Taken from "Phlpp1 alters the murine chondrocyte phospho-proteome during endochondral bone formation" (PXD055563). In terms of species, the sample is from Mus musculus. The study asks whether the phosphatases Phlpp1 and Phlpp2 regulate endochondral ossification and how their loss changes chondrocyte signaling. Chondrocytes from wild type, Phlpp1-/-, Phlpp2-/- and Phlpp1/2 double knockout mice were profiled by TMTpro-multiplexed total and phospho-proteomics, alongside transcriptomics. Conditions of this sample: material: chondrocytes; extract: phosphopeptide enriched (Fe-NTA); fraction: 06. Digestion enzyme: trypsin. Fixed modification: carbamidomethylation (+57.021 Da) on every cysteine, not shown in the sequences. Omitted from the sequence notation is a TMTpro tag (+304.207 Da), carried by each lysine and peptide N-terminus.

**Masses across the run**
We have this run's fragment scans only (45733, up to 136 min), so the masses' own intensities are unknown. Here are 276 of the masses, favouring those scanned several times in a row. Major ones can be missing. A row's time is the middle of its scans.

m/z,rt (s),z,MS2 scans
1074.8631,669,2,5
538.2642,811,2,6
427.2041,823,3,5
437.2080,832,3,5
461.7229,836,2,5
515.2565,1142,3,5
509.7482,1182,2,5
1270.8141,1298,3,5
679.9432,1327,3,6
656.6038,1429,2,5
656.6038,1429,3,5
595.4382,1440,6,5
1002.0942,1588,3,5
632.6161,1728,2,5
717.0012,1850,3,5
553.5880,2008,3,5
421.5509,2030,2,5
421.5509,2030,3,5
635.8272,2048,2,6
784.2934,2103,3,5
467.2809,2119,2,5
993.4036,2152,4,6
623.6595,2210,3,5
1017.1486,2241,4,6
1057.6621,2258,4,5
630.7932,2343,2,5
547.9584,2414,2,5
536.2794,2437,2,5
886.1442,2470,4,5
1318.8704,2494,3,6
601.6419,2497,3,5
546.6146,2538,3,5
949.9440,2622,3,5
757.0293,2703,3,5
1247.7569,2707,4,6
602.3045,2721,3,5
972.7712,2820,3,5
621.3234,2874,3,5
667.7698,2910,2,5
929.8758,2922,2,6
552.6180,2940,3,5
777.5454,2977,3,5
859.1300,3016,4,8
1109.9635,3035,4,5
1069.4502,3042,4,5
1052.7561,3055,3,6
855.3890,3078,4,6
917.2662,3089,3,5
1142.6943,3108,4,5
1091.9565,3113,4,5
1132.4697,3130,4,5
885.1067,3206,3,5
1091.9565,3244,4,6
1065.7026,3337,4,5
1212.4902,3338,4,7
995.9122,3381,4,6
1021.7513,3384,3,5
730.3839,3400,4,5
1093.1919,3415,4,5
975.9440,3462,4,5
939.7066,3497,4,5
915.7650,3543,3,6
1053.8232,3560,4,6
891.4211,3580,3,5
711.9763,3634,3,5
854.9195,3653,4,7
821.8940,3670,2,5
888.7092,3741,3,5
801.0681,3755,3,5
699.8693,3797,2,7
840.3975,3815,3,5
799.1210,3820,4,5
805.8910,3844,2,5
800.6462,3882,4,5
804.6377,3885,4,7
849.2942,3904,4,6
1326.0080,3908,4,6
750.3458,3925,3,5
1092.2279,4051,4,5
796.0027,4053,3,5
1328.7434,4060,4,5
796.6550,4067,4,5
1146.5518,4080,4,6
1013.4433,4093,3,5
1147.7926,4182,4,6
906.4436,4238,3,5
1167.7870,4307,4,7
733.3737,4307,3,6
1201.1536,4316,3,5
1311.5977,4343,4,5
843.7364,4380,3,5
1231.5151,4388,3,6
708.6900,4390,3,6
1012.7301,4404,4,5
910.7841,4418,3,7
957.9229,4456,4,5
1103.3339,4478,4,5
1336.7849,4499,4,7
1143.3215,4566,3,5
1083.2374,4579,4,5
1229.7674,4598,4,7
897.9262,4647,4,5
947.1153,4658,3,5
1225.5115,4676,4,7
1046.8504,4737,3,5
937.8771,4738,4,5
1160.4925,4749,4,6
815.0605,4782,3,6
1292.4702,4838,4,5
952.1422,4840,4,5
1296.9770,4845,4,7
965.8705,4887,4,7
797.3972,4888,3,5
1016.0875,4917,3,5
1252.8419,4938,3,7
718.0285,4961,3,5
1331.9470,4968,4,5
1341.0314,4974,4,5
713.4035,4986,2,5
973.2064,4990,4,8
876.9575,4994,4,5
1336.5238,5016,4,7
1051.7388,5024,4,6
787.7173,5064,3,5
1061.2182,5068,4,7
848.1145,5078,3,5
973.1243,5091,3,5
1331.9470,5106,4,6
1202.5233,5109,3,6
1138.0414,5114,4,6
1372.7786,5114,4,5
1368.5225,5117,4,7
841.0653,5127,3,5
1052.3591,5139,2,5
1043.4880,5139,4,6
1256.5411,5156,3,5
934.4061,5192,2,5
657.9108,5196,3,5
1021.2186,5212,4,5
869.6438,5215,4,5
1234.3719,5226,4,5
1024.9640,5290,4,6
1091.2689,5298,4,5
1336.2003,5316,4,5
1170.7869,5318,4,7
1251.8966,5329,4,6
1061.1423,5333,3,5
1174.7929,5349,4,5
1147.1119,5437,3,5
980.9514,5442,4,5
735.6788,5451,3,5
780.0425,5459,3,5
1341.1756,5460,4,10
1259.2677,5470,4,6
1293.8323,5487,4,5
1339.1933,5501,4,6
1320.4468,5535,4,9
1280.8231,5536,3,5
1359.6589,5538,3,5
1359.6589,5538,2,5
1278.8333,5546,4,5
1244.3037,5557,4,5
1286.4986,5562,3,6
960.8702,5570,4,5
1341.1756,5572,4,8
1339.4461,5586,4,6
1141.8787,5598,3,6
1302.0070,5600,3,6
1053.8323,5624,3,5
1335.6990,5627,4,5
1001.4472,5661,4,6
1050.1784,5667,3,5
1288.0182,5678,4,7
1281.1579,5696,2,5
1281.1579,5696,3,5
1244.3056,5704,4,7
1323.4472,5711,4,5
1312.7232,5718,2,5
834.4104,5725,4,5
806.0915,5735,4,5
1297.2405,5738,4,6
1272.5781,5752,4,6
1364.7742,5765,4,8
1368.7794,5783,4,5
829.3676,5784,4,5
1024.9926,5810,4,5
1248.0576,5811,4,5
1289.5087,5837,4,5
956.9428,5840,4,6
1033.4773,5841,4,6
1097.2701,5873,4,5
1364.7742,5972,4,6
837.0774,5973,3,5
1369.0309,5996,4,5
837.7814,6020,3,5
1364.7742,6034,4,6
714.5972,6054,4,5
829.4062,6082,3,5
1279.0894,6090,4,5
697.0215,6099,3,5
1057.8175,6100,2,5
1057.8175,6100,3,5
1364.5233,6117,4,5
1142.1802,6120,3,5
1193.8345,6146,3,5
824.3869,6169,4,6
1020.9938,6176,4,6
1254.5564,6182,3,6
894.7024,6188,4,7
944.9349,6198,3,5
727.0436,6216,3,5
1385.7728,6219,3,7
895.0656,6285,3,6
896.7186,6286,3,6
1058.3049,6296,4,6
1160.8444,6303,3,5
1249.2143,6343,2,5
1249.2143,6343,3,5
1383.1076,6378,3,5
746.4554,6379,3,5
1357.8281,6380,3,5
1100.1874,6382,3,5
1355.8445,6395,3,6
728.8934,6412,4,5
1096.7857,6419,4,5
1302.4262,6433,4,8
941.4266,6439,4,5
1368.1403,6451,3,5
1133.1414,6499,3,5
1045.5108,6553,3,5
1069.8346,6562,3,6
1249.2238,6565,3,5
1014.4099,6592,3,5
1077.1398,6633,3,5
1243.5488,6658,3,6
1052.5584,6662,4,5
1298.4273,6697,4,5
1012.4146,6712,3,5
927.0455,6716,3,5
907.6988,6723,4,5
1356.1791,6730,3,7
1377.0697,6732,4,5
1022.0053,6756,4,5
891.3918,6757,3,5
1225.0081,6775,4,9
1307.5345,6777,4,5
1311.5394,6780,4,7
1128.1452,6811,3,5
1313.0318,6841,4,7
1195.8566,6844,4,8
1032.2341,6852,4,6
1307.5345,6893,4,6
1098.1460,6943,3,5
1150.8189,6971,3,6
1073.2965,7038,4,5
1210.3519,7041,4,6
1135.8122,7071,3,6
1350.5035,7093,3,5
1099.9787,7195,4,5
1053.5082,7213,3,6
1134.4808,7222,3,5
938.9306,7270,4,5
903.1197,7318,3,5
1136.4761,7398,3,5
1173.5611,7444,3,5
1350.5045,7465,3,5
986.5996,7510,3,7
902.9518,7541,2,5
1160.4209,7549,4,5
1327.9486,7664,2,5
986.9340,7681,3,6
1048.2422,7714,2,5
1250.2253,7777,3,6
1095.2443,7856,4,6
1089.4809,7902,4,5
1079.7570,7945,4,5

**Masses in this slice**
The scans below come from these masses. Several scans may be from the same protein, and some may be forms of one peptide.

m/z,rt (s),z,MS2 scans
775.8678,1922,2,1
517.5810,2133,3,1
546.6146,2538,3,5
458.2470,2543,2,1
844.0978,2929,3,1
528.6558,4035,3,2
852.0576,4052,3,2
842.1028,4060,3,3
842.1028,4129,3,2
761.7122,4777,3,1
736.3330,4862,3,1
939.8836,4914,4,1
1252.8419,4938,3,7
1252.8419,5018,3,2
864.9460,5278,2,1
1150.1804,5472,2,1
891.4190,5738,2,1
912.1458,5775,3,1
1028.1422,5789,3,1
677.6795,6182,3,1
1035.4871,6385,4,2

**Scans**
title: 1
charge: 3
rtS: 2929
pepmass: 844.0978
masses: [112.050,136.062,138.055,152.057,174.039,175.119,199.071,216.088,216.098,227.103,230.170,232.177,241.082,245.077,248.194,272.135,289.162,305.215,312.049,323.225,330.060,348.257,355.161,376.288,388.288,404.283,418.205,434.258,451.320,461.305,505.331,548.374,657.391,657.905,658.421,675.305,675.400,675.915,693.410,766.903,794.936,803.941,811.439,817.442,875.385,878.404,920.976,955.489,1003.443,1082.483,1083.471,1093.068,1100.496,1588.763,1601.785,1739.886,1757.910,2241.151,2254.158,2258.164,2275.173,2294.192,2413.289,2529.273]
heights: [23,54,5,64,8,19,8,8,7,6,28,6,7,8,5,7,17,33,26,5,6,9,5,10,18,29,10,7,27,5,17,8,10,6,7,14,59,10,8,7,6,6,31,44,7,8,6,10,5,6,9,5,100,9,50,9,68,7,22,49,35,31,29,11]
Possible peptides: {"VTST[Phospho]PQKPQAEQEENR": "fairly high, 95%"}
Source protein: Anaphase-promoting complex subunit 1 (Anapc1, P53995)
Fragment matches: {"y1": 175.119, "y2-NH3": 272.135, "y2": 289.162, "cleaved tag": 305.215, "a1": 376.288, "b1": 404.283, "y3": 418.205, "b2": 505.331, "int(PQK)": 658.421, "y5": 675.305, "b4-H3PO4": 675.400, "y10++": 766.903, "parent-H3PO4+++": 811.439, "y7": 875.385, "y13-H3PO4++": 920.976, "y8": 1003.443, "y9-H2O": 1082.483, "y9-NH3": 1083.471, "y9": 1100.496, "y12-H2O": 1739.886, "y12": 1757.910}

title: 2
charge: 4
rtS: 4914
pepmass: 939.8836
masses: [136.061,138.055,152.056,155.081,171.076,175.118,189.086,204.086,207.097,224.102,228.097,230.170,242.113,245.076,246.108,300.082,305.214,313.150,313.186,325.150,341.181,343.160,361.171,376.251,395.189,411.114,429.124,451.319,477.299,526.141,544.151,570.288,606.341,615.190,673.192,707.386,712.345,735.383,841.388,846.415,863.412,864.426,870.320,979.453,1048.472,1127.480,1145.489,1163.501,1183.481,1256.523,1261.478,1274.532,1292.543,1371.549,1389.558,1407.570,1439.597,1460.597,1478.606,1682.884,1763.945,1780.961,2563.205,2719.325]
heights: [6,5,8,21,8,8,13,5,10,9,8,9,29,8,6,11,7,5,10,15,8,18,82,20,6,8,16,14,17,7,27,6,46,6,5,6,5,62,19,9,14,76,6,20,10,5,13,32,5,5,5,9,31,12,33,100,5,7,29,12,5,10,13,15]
Possible peptides: {"ATEEEDS[Phospho]DEDAVLAPS[Phospho]GVTGAGTGDEGDGQAPGST": "low, 45%", "ATEEEDS[Phospho]DEDAVLAPSGVTGAGT[Phospho]GDEGDGQAPGST": "very low, 25%", "ATEEEDS[Phospho]DEDAVLAPSGVT[Phospho]GAGTGDEGDGQAPGST": "very low, 20%"}
The doubt is over which residue is modified.
Source protein: Ran-binding protein 3 (Ranbp3, Q9CT10)
Fragment matches (best match): {"int(PG)": 155.081, "y2-H2O": 189.086, "y2": 207.097, "int(PGS-H2O)": 224.102, "int(PGS)": 242.113, "int(ED)": 245.076, "y3-H2O": 246.108, "cleaved tag": 305.214, "int(APGS)": 313.150, "y4-H2O": 343.160, "y4": 361.171, "b1": 376.251, "b2": 477.299, "b3": 606.341, "a4": 707.386, "b4": 735.383, "b5-H2O": 846.415, "b5": 864.426, "b6": 979.453, "b7-H3PO4": 1048.472, "b8-H3PO4": 1163.501, "b8": 1261.478, "b9-H3PO4": 1292.543, "b10-H3PO4": 1407.570, "b11-H3PO4": 1478.606}

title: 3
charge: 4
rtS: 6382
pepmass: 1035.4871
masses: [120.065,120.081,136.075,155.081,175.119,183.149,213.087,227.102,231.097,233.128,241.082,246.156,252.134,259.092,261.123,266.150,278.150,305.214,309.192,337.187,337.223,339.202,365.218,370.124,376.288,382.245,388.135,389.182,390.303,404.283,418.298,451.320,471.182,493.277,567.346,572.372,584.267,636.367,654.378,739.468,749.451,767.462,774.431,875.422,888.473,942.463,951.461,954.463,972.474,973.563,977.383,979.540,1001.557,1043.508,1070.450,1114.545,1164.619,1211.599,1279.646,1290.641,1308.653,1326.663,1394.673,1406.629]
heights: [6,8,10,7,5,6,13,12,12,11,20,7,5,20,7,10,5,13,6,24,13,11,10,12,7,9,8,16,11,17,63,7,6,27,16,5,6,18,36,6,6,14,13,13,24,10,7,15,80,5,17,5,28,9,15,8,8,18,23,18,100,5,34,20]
Possible peptides: {"LPGSDNLYDDPYQPEMTPGPLQPPAAPPTSTSSS[Phospho]AR": "very low, 20%", "LPGSDNLYDDPYQPEMTPGPLQPPAAPPTS[Phospho]TSSSAR": "very low, 20%", "LPGSDNLYDDPYQPEMTPGPLQPPAAPPTSTS[Phospho]SSAR": "very low, 15%", "LPGSDNLYDDPYQPEMTPGPLQPPAAPPTSTSS[Phospho]SAR": "very low, 15%"}
The doubt is over which residue is modified.
Source protein: Isoform 2 of Serine/threonine-protein kinase TAO2 (Taok2, Q6ZQ29-2) (or a close relative), if the peptide is right
Fragment matches (best match): {"Imm-Y": 136.075, "int(PG)": 155.081, "y1": 175.119, "int(DP)": 213.087, "int(PE)": 227.102, "int(PY-CO)": 233.128, "y2": 246.156, "int(PGP)": 252.134, "int(PY)": 261.123, "int(PPA)": 266.150, "cleaved tag": 305.214, "int(PPAA)": 337.187, "int(PLQ)": 339.202, "int(PGPL)": 365.218, "int(PYQ)": 389.182, "a1": 390.303, "b1": 418.298, "int(PGSDN)": 471.182, "int(PGPLQ)": 493.277, "b3": 572.372, "int(PGSDNL)": 584.267, "b5": 774.431, "y9-H3PO4": 875.422, "b6": 888.473, "y10-H3PO4": 972.474, "a7": 973.563, "b7": 1001.557, "y11-H3PO4": 1043.508, "y10": 1070.450, "y12-H3PO4": 1114.545, "b8": 1164.619, "y13-H3PO4": 1211.599, "b9": 1279.646, "y14-H3PO4": 1308.653, "b10": 1394.673, "y14": 1406.629}

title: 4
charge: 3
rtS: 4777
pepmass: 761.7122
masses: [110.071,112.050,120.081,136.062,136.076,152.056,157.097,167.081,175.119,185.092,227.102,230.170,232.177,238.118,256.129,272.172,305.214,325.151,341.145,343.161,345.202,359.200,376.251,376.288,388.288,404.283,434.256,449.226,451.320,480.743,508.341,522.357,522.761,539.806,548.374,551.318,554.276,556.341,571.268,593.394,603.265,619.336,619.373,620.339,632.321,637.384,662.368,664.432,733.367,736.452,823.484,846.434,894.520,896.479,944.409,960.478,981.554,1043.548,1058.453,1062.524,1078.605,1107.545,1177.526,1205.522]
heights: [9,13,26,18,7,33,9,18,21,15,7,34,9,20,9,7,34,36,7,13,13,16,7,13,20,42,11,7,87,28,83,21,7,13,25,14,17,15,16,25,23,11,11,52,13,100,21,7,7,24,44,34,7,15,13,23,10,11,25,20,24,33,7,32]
Possible peptides: {"VM[Oxidation]S[Phospho]PENFPSASVEGK": "high, 99%"}
Source protein: Chromodomain-helicase-DNA-binding protein 9 (Chd9, Q8BYH8)
Fragment matches: {"Imm-F": 120.081, "int(PS-CO)": 157.097, "int(PS-H2O)": 167.081, "int(PS)": 185.092, "int(PE)": 227.102, "int(PSA-H2O)": 238.118, "int(PSA)": 256.129, "cleaved tag": 305.214, "int(PEN)": 341.145, "int(PSAS)": 343.161, "a1": 376.288, "b1": 404.283, "y1": 451.320, "y2": 508.341, "y8++": 539.806, "b2": 551.318, "int(PSASVE)": 571.268, "y3-H2O": 619.373, "b3-H3PO4": 620.339, "y3": 637.384, "y4": 736.452, "y5": 823.484, "b5-H3PO4": 846.434, "y6": 894.520, "b5": 944.409, "b6-H3PO4": 960.478, "y7": 981.554, "b6": 1058.453, "y8": 1078.605, "b7-H3PO4": 1107.545, "a7": 1177.526, "b7": 1205.522}

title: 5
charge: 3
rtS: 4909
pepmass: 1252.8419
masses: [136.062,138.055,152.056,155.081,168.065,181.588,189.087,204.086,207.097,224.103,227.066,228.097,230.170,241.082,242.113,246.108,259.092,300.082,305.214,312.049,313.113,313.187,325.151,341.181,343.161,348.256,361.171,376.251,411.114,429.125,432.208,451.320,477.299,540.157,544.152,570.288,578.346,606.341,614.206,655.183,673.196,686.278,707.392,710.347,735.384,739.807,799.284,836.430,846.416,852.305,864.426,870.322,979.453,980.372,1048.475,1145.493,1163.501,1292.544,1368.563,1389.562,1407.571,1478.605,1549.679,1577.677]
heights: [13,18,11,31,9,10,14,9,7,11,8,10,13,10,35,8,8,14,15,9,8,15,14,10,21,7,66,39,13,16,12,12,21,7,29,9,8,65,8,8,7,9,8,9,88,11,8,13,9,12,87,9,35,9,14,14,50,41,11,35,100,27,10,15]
Possible peptides: {"ATEEEDS[Phospho]DEDAVLAPS[Phospho]GVTGAGTGDEGDGQAPGST": "low, 40%", "ATEEEDS[Phospho]DEDAVLAPSGVTGAGT[Phospho]GDEGDGQAPGST": "very low, 25%", "ATEEEDS[Phospho]DEDAVLAPSGVT[Phospho]GAGTGDEGDGQAPGST": "very low, 20%"}
The doubt is over which residue is modified.
Source protein: Ran-binding protein 3 (Ranbp3, Q9CT10)
Fragment matches (best match): {"int(PG)": 155.081, "y2-H2O": 189.087, "y2": 207.097, "int(PGS-H2O)": 224.103, "int(EE-H2O)": 241.082, "int(PGS)": 242.113, "y3-H2O": 246.108, "int(EE)": 259.092, "cleaved tag": 305.214, "y4-H2O": 343.161, "a1": 348.256, "y4": 361.171, "b1": 376.251, "y5": 432.208, "b2": 477.299, "a3": 578.346, "b3": 606.341, "a4": 707.392, "b4": 735.384, "a5": 836.430, "b5-H2O": 846.416, "b5": 864.426, "b6": 979.453, "b7-H3PO4": 1048.475, "b8-H3PO4": 1163.501, "b9-H3PO4": 1292.544, "b10-H3PO4": 1407.571, "b11-H3PO4": 1478.605, "b12-H3PO4": 1577.677}

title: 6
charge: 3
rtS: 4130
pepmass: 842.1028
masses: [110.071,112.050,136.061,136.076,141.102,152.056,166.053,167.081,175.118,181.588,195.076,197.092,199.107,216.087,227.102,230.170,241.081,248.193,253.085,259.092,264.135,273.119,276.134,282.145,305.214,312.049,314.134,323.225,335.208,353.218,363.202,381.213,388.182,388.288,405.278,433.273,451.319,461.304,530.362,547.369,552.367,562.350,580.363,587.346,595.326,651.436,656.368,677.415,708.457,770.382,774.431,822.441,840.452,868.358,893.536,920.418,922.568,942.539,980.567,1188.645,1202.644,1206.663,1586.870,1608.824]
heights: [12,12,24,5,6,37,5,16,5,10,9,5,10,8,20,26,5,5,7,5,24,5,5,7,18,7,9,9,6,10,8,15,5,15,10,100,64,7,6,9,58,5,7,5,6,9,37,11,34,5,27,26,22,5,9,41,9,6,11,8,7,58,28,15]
Possible peptides: {"QPGS[Phospho]PSPPSVPESGQGVTK": "high, 98%"}
Source protein: Zinc finger protein 385A (Znf385a, Q8VD12)
Fragment matches: {"int(PE-CO)": 199.107, "int(PE)": 227.102, "int(PSP-H2O)": 264.135, "int(SGQ)": 273.119, "int(PSP)": 282.145, "cleaved tag": 305.214, "int(PES)": 314.134, "int(PPSV)": 381.213, "a1": 405.278, "b1": 433.273, "y1": 451.319, "y2": 552.367, "b3": 587.346, "y9-NH3++": 595.326, "y3": 651.436, "b4-H3PO4": 656.368, "y4": 708.457, "b6-H3PO4": 840.452, "y6": 893.536, "b6-H2O": 920.418, "y7": 980.567, "y9-H2O": 1188.645, "y9": 1206.663, "y13": 1586.870}

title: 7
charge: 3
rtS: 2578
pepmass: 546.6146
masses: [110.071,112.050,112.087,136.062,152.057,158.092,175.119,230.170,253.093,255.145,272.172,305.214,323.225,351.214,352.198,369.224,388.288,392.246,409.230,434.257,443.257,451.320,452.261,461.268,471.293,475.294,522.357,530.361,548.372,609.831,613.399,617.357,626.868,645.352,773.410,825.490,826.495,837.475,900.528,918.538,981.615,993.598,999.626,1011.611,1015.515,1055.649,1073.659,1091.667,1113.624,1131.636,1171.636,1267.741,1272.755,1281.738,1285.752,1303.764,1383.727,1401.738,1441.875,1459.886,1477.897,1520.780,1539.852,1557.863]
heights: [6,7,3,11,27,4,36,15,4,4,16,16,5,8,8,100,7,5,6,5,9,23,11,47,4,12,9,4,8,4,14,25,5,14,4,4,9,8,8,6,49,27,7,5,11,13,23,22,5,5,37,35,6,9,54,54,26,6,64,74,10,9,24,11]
Possible peptides: {"SS[Phospho]PKT[Phospho]PPR": "high, 99%"}
Source protein: GRB2-associated-binding protein 1 (Gab1, Q9QYY0)
Fragment matches: {"Imm-R-NH3": 112.087, "y1-NH3": 158.092, "y1": 175.119, "y2-NH3": 255.145, "y2": 272.172, "cleaved tag": 305.214, "y3-H2O": 351.214, "y3-NH3": 352.198, "y3": 369.224, "b1": 392.246, "y4-H3PO4": 452.261, "b2-H3PO4": 461.268, "y6-H3PO4": 981.615, "b5-H3PO4": 1171.636}

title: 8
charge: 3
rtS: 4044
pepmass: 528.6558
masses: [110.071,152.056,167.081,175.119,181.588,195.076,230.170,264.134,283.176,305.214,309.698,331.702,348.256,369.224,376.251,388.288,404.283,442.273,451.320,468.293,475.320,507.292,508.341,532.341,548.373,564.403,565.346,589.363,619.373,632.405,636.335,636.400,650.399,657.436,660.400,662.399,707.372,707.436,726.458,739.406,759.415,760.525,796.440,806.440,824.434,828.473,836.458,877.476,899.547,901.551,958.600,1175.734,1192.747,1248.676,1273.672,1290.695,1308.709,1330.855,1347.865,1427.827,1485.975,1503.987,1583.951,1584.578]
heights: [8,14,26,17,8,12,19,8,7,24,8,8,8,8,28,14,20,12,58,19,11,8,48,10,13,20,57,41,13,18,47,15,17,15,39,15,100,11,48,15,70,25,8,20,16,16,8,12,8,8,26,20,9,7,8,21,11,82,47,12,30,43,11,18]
Possible peptides: {"VPRS[Phospho]PVIK": "medium, 75%"}
Source protein: PWWP domain-containing protein 2B (Pwwp2b, E9Q9M8), if the peptide is right
Fragment matches: {"cleaved tag": 305.214, "b1": 404.283, "y1": 451.320, "y2": 564.403, "b3": 657.436, "b4-H3PO4": 726.458, "y4": 760.525, "a4": 796.440, "b4": 824.434, "parent": 1583.951}

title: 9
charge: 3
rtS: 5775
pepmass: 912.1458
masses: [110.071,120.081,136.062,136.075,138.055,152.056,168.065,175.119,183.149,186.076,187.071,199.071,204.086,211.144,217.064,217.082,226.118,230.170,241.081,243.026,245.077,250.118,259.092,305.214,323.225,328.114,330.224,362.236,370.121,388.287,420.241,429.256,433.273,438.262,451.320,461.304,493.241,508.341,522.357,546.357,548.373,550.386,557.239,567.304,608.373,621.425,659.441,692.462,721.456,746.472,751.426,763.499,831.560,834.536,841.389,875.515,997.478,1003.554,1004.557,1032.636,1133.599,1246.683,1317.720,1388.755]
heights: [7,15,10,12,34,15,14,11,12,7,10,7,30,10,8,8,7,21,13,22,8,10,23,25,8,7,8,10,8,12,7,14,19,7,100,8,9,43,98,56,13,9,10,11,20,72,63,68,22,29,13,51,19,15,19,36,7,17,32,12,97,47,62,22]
Possible peptides: {"GAILSEEELAAM[Oxidation]S[Phospho]PTAAAVAK": "high, 98%"}
Source protein: Nucleoprotein TPR (Tpr, F6ZDS4)
Fragment matches: {"int(SE-H2O)": 199.071, "int(SE)": 217.082, "int(EE-H2O)": 241.081, "int(EE)": 259.092, "cleaved tag": 305.214, "b1": 362.236, "b2": 433.273, "y1": 451.320, "y2": 522.357, "b3": 546.357, "y3": 621.425, "b4": 659.441, "y4": 692.462, "b5": 746.472, "y5": 763.499, "y6": 834.536, "b6": 875.515, "b7": 1004.557, "y8": 1032.636, "b8": 1133.599, "b9": 1246.683, "b10": 1317.720, "b11": 1388.755}

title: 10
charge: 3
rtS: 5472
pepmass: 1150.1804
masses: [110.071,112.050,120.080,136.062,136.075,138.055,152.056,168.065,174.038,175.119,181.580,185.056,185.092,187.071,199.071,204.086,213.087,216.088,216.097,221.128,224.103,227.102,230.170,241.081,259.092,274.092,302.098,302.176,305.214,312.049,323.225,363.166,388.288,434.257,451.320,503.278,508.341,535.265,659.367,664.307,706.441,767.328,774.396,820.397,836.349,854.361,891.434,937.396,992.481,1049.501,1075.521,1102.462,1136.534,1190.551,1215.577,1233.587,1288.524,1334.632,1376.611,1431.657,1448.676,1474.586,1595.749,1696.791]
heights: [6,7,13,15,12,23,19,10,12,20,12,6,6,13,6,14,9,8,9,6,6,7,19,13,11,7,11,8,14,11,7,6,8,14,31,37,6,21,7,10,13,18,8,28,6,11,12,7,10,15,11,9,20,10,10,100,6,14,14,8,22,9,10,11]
Possible peptides: {"ES[Phospho]PSSTEADGELYTFNTPSGTAGVETQMR at M+2": "fairly high, 95%"}
Source protein: GRB2-associated-binding protein 1 (Gab1, Q9QYY0)
Fragment matches: {"Imm-F": 120.080, "Imm-Y": 136.075, "y1": 175.119, "int(PS)": 185.092, "int(AD)": 187.071, "int(NT)": 216.097, "int(DGE)": 302.098, "cleaved tag": 305.214, "int(TFN)": 363.166, "b1": 434.257, "b2-H3PO4": 503.278, "y4": 535.265, "y5": 664.307, "b4-H2O": 767.328, "b5-H3PO4": 774.396, "y7": 820.397, "b5-H2O": 854.361, "y8": 891.434, "y9": 992.481, "y10": 1049.501, "b8-H3PO4": 1075.521, "b7": 1102.462, "y11": 1136.534, "b9-H3PO4": 1190.551, "y12-H2O": 1215.577, "y12": 1233.587, "b9": 1288.524, "y13": 1334.632, "b11-H3PO4": 1376.611, "y14-NH3": 1431.657, "y14": 1448.676, "b11": 1474.586, "y15": 1595.749, "y16": 1696.791}

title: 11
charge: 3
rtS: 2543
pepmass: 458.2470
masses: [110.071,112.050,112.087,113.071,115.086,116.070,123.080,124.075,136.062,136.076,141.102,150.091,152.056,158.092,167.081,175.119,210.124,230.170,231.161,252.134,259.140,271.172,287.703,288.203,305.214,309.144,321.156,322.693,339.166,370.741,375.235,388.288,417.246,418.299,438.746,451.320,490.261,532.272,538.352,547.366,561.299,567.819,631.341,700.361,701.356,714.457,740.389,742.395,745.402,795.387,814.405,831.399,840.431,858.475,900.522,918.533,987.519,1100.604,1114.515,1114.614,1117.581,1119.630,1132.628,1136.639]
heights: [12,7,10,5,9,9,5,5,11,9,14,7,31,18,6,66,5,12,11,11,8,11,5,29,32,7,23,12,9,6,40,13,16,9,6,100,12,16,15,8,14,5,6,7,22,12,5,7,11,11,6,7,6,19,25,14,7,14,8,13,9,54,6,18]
Possible peptides: {"LRGT[Phospho]ADVTR": "fairly high, 95%"}
Source protein: Solute carrier family 2, facilitated glucose transporter member 1 (Slc2a1, P17809)
Fragment matches: {"Imm-R-NH3": 112.087, "y1-NH3": 158.092, "y1": 175.119, "y2-NH3": 259.140, "b2++": 287.703, "cleaved tag": 305.214, "y3": 375.235, "b1": 418.299, "y4": 490.261, "y5": 561.299, "y7-H3PO4": 701.356, "b4-H3PO4": 714.457, "b6-H3PO4": 900.522}

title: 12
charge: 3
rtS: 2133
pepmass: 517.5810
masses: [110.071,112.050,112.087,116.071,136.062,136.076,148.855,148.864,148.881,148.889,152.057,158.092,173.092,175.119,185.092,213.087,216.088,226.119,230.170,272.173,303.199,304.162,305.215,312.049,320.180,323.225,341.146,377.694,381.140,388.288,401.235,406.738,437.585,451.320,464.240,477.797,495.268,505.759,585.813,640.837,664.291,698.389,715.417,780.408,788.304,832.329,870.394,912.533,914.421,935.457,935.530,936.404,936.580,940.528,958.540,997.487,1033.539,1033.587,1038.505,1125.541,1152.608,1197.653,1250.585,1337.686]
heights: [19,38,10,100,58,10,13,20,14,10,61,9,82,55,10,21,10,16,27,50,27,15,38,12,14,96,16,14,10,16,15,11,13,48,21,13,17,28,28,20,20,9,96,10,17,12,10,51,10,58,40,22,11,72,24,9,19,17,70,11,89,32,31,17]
Possible peptides: {"RGQS[Phospho]PQPDQGP": "high, 99%"}
Source protein: Retinoic acid receptor gamma (Rarg, P18911)
Fragment matches: {"Imm-R-NH3": 112.087, "y1": 116.071, "y2": 173.092, "cleaved tag": 305.215, "int(QPD)": 341.146, "b5-H3PO4++": 406.738, "b9-H3PO4++": 640.837, "b4-H3PO4": 715.417, "b6-H3PO4": 940.528, "b6": 1038.505, "b8-H3PO4": 1152.608, "b8": 1250.585, "b10-H3PO4": 1337.686}

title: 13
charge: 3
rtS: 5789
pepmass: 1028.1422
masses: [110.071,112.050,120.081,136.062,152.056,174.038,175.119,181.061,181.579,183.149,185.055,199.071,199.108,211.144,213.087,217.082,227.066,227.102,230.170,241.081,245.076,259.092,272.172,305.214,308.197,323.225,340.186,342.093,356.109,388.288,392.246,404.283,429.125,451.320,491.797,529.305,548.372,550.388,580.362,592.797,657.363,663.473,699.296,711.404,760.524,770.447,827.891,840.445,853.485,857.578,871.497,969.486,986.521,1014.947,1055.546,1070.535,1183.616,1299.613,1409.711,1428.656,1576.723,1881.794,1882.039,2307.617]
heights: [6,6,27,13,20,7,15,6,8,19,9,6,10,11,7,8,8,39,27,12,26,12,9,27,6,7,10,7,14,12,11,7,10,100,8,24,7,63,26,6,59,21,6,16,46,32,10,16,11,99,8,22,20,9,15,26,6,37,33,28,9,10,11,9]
Possible peptides: {"SHQLTDS[Phospho]EDEFPEITEEMEK": "high, 99%"}
Source protein: Sentrin-specific protease 1 (Senp1, P59110)
Fragment matches: {"Imm-H": 110.071, "Imm-F": 120.081, "int(TD-H2O)": 199.071, "int(PE-CO)": 199.108, "int(TD)": 217.082, "int(ED-H2O)": 227.066, "int(PE)": 227.102, "int(EE-H2O)": 241.081, "int(ED)": 245.076, "int(EE)": 259.092, "cleaved tag": 305.214, "int(PEI)": 340.186, "b1": 392.246, "y1": 451.320, "b2": 529.305, "y2": 580.362, "b8-H3PO4++": 592.797, "b3": 657.363, "b9++": 699.296, "y3": 711.404, "b4": 770.447, "y4": 840.445, "b5-H2O": 853.485, "b5": 871.497, "y5": 969.486, "b6": 986.521, "b7-H3PO4": 1055.546, "y6": 1070.535, "y7": 1183.616, "b9-H3PO4": 1299.613, "y9": 1409.711, "b10-H3PO4": 1428.656, "b13-H2O": 1881.794}

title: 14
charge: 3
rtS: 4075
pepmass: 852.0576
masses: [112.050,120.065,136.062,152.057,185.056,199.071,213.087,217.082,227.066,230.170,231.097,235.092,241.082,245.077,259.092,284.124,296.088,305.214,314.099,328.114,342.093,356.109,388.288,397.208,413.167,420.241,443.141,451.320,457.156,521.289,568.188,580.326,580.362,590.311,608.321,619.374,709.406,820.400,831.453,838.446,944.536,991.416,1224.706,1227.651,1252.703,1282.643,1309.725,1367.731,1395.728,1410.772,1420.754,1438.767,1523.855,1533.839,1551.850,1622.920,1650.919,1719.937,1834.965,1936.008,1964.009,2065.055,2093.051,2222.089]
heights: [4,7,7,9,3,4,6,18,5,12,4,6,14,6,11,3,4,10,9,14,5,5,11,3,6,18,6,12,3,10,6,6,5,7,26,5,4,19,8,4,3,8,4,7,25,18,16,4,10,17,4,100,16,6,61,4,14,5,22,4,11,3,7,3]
Possible peptides: {"DTSPDKGELVS[Phospho]DEEEDT": "high, 99%"}
Source protein: TBC1 domain family member 2B (Tbc1d2b, Q3U0J8)
Fragment matches: {"y1": 120.065, "int(PD)": 213.087, "y2-H2O": 217.082, "int(DE-H2O)": 227.066, "int(EE-CO)": 231.097, "y2": 235.092, "int(EE-H2O)": 241.082, "int(DE)": 245.077, "int(EE)": 259.092, "cleaved tag": 305.214, "b1": 420.241, "b2": 521.289, "a3": 580.326, "b3-H2O": 590.311, "b3": 608.321, "int(KGE)": 619.374, "b5": 820.400, "int(PDKGE)": 831.453, "int(PDKGEL)": 944.536, "a6": 1224.706, "b6": 1252.703, "b7": 1309.725, "a8": 1410.772, "b8-H2O": 1420.754, "b8": 1438.767, "a9": 1523.855, "b9-H2O": 1533.839, "b9": 1551.850, "a10": 1622.920, "b10": 1650.919, "b11-H3PO4": 1719.937, "b12-H3PO4": 1834.965, "b13-H3PO4": 1964.009, "b14-H3PO4": 2093.051, "b15-H3PO4": 2222.089}

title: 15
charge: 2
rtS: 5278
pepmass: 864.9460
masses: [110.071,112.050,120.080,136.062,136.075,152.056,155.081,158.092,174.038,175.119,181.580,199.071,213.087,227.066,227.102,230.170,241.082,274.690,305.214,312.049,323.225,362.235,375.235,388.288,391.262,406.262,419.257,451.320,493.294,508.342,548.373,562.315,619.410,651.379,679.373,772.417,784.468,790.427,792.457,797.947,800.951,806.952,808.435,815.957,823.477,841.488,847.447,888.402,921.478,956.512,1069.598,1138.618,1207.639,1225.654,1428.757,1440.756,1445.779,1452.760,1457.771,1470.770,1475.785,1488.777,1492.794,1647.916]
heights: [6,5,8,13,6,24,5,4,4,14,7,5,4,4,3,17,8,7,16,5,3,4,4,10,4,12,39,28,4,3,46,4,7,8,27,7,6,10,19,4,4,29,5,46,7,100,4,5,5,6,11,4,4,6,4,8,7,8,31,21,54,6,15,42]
Possible peptides: {"TSS[Phospho]LDGPAAAVLSR": "high, 98%"}
Source protein: Rho GTPase-activating protein 22 (Arhgap22, Q8BL80)
Fragment matches: {"y1-NH3": 158.092, "y1": 175.119, "cleaved tag": 305.214, "y3": 375.235, "b1": 406.262, "b2": 493.294, "b3-H3PO4": 562.315, "y8": 784.468, "b5-H3PO4": 790.427, "parent-H3PO4++": 815.957, "y9-H2O": 823.477, "y9": 841.488, "b6-H3PO4": 847.447, "b5": 888.402, "y10": 956.512, "y11": 1069.598, "y12-H3PO4": 1138.618, "y13-H3PO4": 1225.654}

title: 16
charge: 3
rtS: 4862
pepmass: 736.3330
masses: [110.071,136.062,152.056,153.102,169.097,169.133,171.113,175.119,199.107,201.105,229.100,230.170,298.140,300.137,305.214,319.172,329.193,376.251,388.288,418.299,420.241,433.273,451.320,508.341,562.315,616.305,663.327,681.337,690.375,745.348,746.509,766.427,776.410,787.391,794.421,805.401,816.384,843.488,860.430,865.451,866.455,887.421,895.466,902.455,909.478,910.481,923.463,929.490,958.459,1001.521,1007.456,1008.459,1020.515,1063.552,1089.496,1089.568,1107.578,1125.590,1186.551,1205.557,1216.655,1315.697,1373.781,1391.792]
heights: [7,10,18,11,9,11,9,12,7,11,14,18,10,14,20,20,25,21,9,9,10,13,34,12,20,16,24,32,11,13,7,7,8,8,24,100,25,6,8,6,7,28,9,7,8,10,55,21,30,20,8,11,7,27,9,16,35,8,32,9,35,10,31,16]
Possible peptides: {"DSSSLEPMAAAELS[Phospho]DSGR": "high, 98%"}
Source protein: (E3-independent) E2 ubiquitin-conjugating enzyme UBE2O (Ube2o, Q6ZPJ3)
Fragment matches: {"y1": 175.119, "int(PMA)": 300.137, "cleaved tag": 305.214, "y3": 319.172, "b1": 420.241, "y6-H3PO4": 616.305, "b4-H2O": 663.327, "b4": 681.337, "y7-H3PO4": 745.348, "a5": 766.427, "b5-H2O": 776.410, "b5": 794.421, "y8-H3PO4": 816.384, "y9-H3PO4": 887.421, "a6": 895.466, "b6": 923.463, "y10-H3PO4": 958.459, "b7": 1020.515, "y11-H3PO4": 1089.496, "y12-H3PO4": 1186.551}

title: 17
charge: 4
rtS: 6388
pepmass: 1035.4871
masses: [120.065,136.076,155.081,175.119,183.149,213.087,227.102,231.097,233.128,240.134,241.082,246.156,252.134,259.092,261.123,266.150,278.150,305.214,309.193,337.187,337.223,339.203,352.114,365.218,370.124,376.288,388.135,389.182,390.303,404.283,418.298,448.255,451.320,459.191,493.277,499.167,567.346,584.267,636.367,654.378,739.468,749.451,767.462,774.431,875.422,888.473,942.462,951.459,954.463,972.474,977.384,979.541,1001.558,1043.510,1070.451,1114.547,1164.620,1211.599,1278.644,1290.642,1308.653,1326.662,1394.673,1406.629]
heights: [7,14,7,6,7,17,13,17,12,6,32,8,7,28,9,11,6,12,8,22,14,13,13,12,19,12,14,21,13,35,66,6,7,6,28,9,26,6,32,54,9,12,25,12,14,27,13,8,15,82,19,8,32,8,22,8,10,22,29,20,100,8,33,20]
Possible peptides: {"LPGSDNLYDDPYQPEMTPGPLQPPAAPPTSTSSS[Phospho]AR": "very low, 20%", "LPGSDNLYDDPYQPEMTPGPLQPPAAPPTS[Phospho]TSSSAR": "very low, 20%", "LPGSDNLYDDPYQPEMTPGPLQPPAAPPTSTS[Phospho]SSAR": "very low, 15%", "LPGSDNLYDDPYQPEMTPGPLQPPAAPPTSTSS[Phospho]SAR": "very low, 15%"}
The doubt is over which residue is modified.
Source protein: Isoform 2 of Serine/threonine-protein kinase TAO2 (Taok2, Q6ZQ29-2) (or a close relative), if the peptide is right
Fragment matches (best match): {"Imm-Y": 136.076, "int(PG)": 155.081, "y1": 175.119, "int(DP)": 213.087, "int(PE)": 227.102, "int(PY-CO)": 233.128, "int(PAA)": 240.134, "y2": 246.156, "int(PGP)": 252.134, "int(PY)": 261.123, "int(PPA)": 266.150, "cleaved tag": 305.214, "int(PPAA)": 337.187, "int(PLQ)": 339.203, "int(PGPL)": 365.218, "int(PYQ)": 389.182, "a1": 390.303, "b1": 418.298, "int(PEMT)": 459.191, "int(PGPLQ)": 493.277, "int(PGSDNL)": 584.267, "b5": 774.431, "y9-H3PO4": 875.422, "b6": 888.473, "y10-H3PO4": 972.474, "b7": 1001.558, "y11-H3PO4": 1043.510, "y10": 1070.451, "y12-H3PO4": 1114.547, "b8": 1164.620, "y13-H3PO4": 1211.599, "y14-H3PO4": 1308.653, "b10": 1394.673, "y14": 1406.629}

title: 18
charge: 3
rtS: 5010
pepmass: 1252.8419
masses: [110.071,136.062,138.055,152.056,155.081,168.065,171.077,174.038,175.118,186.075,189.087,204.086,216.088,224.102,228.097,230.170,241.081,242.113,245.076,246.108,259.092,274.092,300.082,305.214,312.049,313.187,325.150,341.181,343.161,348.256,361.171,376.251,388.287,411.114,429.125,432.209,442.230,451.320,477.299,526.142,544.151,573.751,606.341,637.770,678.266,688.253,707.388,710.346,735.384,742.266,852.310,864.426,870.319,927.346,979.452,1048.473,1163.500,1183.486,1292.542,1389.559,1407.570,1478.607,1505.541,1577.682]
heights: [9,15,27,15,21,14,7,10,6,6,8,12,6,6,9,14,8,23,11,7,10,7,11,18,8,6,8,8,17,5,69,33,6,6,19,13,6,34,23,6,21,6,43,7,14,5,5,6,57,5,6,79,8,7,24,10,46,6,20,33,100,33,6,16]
Possible peptides: {"ATEEEDS[Phospho]DEDAVLAPS[Phospho]GVTGAGTGDEGDGQAPGST": "low, 40%", "ATEEEDS[Phospho]DEDAVLAPSGVTGAGT[Phospho]GDEGDGQAPGST": "very low, 25%", "ATEEEDS[Phospho]DEDAVLAPSGVT[Phospho]GAGTGDEGDGQAPGST": "very low, 20%"}
The doubt is over which residue is modified.
Source protein: Ran-binding protein 3 (Ranbp3, Q9CT10)
Fragment matches (best match): {"int(PG)": 155.081, "y2-H2O": 189.087, "int(PGS-H2O)": 224.102, "int(EE-H2O)": 241.081, "int(PGS)": 242.113, "int(ED)": 245.076, "y3-H2O": 246.108, "int(EE)": 259.092, "cleaved tag": 305.214, "y4-H2O": 343.161, "a1": 348.256, "y4": 361.171, "b1": 376.251, "y5": 432.209, "b2": 477.299, "b3": 606.341, "a4": 707.388, "b4": 735.384, "b5": 864.426, "b6": 979.452, "b7-H3PO4": 1048.473, "b8-H3PO4": 1163.500, "b9-H3PO4": 1292.542, "b10-H3PO4": 1407.570, "b11-H3PO4": 1478.607, "b10": 1505.541, "b12-H3PO4": 1577.682}

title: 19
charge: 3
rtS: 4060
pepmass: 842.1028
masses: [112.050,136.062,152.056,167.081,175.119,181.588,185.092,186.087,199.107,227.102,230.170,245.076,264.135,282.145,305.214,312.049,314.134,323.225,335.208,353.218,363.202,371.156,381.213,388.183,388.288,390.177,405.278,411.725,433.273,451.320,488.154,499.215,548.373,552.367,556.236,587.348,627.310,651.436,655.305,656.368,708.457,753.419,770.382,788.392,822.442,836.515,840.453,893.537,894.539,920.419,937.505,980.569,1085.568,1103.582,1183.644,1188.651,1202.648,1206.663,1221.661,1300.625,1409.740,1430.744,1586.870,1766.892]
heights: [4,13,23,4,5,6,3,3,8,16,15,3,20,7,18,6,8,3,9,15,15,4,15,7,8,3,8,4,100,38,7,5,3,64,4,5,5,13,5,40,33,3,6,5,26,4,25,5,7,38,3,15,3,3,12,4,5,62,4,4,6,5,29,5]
The same precursor as scan 6. Shared peaks include that scan's y1, y2, y3, y4, y6, y7, y9 and y13.
Possible peptides: {"QPGS[Phospho]PSPPSVPESGQGVTK": "high, 98%"}
Source protein: Zinc finger protein 385A (Znf385a, Q8VD12)
Fragment matches: {"int(PS-H2O)": 167.081, "int(PS)": 185.092, "int(GQ)": 186.087, "int(PE-CO)": 199.107, "int(PE)": 227.102, "int(PSP-H2O)": 264.135, "int(PSP)": 282.145, "cleaved tag": 305.214, "int(PES)": 314.134, "int(PESG)": 371.156, "int(PPSV)": 381.213, "a1": 405.278, "b1": 433.273, "y1": 451.320, "int(PESGQ)": 499.215, "y2": 552.367, "int(PESGQG)": 556.236, "b3": 587.348, "y3": 651.436, "b4-H3PO4": 656.368, "y4": 708.457, "b5-H3PO4": 753.419, "y5": 836.515, "b6-H3PO4": 840.453, "y6": 893.537, "b6-H2O": 920.419, "b7-H3PO4": 937.505, "y7": 980.569, "y9-H2O": 1188.651, "y9": 1206.663, "b10-H2O": 1300.625, "y13": 1586.870}

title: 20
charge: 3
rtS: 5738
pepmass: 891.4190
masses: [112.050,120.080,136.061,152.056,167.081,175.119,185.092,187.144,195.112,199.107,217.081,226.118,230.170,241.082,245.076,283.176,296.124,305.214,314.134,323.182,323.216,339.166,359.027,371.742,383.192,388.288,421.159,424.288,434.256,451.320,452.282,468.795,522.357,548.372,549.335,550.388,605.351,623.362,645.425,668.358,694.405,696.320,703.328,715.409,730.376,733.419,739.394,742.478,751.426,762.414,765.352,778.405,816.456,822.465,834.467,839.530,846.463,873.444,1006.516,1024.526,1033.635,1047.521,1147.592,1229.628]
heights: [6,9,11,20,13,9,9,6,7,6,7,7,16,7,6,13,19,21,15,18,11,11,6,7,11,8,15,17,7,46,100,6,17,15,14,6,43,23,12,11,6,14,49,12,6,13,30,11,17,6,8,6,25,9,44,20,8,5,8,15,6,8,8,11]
Possible peptides: not identified

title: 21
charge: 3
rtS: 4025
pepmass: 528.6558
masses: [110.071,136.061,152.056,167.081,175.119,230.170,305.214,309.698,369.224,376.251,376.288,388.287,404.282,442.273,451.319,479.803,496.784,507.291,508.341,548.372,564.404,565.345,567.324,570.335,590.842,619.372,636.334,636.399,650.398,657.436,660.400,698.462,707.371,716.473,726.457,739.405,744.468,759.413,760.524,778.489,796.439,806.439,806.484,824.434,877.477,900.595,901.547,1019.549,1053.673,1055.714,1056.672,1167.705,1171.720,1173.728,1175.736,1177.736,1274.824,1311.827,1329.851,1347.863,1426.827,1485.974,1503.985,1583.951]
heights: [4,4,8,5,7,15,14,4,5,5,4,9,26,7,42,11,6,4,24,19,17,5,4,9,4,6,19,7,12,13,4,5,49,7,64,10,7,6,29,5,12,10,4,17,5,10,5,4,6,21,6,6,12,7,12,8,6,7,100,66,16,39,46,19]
Possible peptides: {"VPRS[Phospho]PVIK": "low, 45%", "VPS[Phospho]RPVLK": "very low, 25%"}
Different peptides fit this precursor.
Source protein: PWWP domain-containing protein 2B (Pwwp2b, E9Q9M8), if the peptide is right
Fragment matches (best match): {"cleaved tag": 305.214, "a1": 376.288, "b1": 404.282, "y1": 451.319, "y2": 564.404, "b7++": 567.324, "y7++": 590.842, "b3": 657.436, "b4-H3PO4": 726.457, "y4": 760.524, "a4": 796.439, "b4": 824.434, "parent": 1583.951}

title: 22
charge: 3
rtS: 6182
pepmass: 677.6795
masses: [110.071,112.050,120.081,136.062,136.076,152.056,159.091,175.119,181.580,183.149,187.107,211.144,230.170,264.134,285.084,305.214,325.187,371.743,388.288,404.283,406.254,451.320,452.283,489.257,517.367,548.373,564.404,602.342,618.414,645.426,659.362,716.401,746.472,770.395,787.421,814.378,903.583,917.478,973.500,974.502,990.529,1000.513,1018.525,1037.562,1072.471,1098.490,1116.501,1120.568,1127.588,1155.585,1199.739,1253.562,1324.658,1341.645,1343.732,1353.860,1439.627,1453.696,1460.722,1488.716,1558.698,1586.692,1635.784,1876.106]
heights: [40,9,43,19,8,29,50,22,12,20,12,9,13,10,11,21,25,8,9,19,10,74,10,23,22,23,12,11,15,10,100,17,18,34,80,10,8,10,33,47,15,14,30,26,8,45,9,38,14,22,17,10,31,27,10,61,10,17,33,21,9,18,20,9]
Possible peptides: {"VLTQM[Oxidation]GSPLNPIS[Phospho]SVS at M+1": "very low, 25%", "VLTQM[Oxidation]GSPLNPISS[Phospho]VS at M+1": "very low, 15%", "VLTQM[Oxidation]GS[Phospho]PLNPISSVS at M+1": "very low, 10%", "VLTQM[Oxidation]GSPLNPISSVS[Phospho] at M+1": "very low, 5%"}
The doubt is over which residue is modified.
Source protein: Mothers against decapentaplegic homolog 5 (Smad5, P97454), if the peptide is right
Fragment matches (best match): {"y2-H2O": 187.107, "cleaved tag": 305.214, "b1": 404.283, "b2": 517.367, "b3": 618.414, "b4": 746.472, "b7": 1037.562, "b10-H2O": 1343.732}

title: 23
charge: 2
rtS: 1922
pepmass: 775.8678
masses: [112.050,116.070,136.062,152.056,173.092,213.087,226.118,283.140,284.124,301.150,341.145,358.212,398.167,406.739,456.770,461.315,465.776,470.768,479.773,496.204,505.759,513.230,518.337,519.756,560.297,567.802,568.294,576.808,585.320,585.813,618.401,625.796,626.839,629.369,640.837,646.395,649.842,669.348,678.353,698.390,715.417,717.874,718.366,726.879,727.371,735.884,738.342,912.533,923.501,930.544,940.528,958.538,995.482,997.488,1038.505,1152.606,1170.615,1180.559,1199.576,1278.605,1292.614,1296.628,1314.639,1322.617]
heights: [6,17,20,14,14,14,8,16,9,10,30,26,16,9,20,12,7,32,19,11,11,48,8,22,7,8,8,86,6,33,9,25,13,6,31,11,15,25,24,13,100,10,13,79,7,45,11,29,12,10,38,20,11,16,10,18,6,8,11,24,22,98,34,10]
Same neutral mass as scan 12, at another charge, but 4 min earlier. Recurring here: that scan's b6, y1 and y2.
Possible peptides: {"RGQS[Phospho]PQPDQGP": "high, 99%"}
Source protein: Retinoic acid receptor gamma (Rarg, P18911)
Fragment matches: {"y1": 116.070, "y2": 173.092, "int(PD)": 213.087, "int(PQ)": 226.118, "y3-H2O": 283.140, "y3-NH3": 284.124, "y3": 301.150, "int(QPD)": 341.145, "y4-H2O": 398.167, "b5-H3PO4++": 406.739, "b1": 461.315, "b6-H3PO4++": 470.768, "y5-NH3": 496.204, "y5": 513.230, "b2": 518.337, "b6++": 519.756, "b8-H3PO4++": 576.808, "a3": 618.401, "b8++": 625.796, "b3-NH3": 629.369, "b9-H3PO4++": 640.837, "b3": 646.395, "b10-H3PO4++": 669.348, "b4-H3PO4": 715.417, "parent-H3PO4++": 726.879, "y7": 738.342, "b6-H3PO4": 940.528, "b6": 1038.505, "b8-H3PO4": 1152.606}

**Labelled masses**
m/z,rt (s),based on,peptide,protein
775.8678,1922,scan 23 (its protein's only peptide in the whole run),RGQS[Phospho]PQPDQGP,Rarg (rests on one peptide)
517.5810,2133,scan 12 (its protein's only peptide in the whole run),RGQS[Phospho]PQPDQGP,Rarg (rests on one peptide)
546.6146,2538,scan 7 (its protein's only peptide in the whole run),SS[Phospho]PKT[Phospho]PPR,Gab1 (rests on one peptide)
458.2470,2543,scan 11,LRGT[Phospho]ADVTR,Slc2a1
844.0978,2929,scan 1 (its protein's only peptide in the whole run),VTST[Phospho]PQKPQAEQEENR,Anapc1 (rests on one peptide)
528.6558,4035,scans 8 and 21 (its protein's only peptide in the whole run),VPRS[Phospho]PVIK (uncertain),"Pwwp2b, if the peptide is right (rests on one peptide)"
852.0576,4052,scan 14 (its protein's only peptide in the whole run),DTSPDKGELVS[Phospho]DEEEDT,Tbc1d2b (rests on one peptide)
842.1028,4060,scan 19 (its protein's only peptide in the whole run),QPGS[Phospho]PSPPSVPESGQGVTK,Znf385a (rests on one peptide)
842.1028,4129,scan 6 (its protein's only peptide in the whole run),QPGS[Phospho]PSPPSVPESGQGVTK,Znf385a (rests on one peptide)
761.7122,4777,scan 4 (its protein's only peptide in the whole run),VM[Oxidation]S[Phospho]PENFPSASVEGK,Chd9 (rests on one peptide)
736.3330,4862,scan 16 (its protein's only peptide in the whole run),DSSSLEPMAAAELS[Phospho]DSGR,Ube2o (rests on one peptide)
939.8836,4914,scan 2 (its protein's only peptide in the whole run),ATEEEDS[Phospho]DEDAVLAPS[Phospho]GVTGAGTGDEGDGQAPGST (site uncertain),Ranbp3 (rests on one peptide)
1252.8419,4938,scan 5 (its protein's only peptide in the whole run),ATEEEDS[Phospho]DEDAVLAPS[Phospho]GVTGAGTGDEGDGQAPGST (site uncertain),Ranbp3 (rests on one peptide)
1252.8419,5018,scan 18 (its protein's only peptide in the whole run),ATEEEDS[Phospho]DEDAVLAPS[Phospho]GVTGAGTGDEGDGQAPGST (site uncertain),Ranbp3 (rests on one peptide)
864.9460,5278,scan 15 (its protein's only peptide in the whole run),TSS[Phospho]LDGPAAAVLSR,Arhgap22 (rests on one peptide)
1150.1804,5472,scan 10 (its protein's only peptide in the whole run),ES[Phospho]PSSTEADGELYTFNTPSGTAGVETQMR at M+2,Gab1 (rests on one peptide)
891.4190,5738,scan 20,unknown,-
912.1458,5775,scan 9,GAILSEEELAAM[Oxidation]S[Phospho]PTAAAVAK,Tpr
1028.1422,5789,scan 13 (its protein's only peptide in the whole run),SHQLTDS[Phospho]EDEFPEITEEMEK,Senp1 (rests on one peptide)
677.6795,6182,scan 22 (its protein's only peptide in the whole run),VLTQM[Oxidation]GSPLNPIS[Phospho]SVS at M+1 (only a guess),"Smad5, if the peptide is right (rests on one peptide)"
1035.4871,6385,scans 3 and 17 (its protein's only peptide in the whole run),LPGSDNLYDDPYQPEMTPGPLQPPAAPPTSTSSS[Phospho]AR (only a guess),"Taok2 (or a close relative), if the peptide is right (rests on one peptide)"

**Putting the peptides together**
- Scans 7 and 10: 2 peptides of GRB2-associated-binding protein 1 (Gab1, Q9QYY0). These scans cover residues 273-301 and 500-507 of its 695 residues.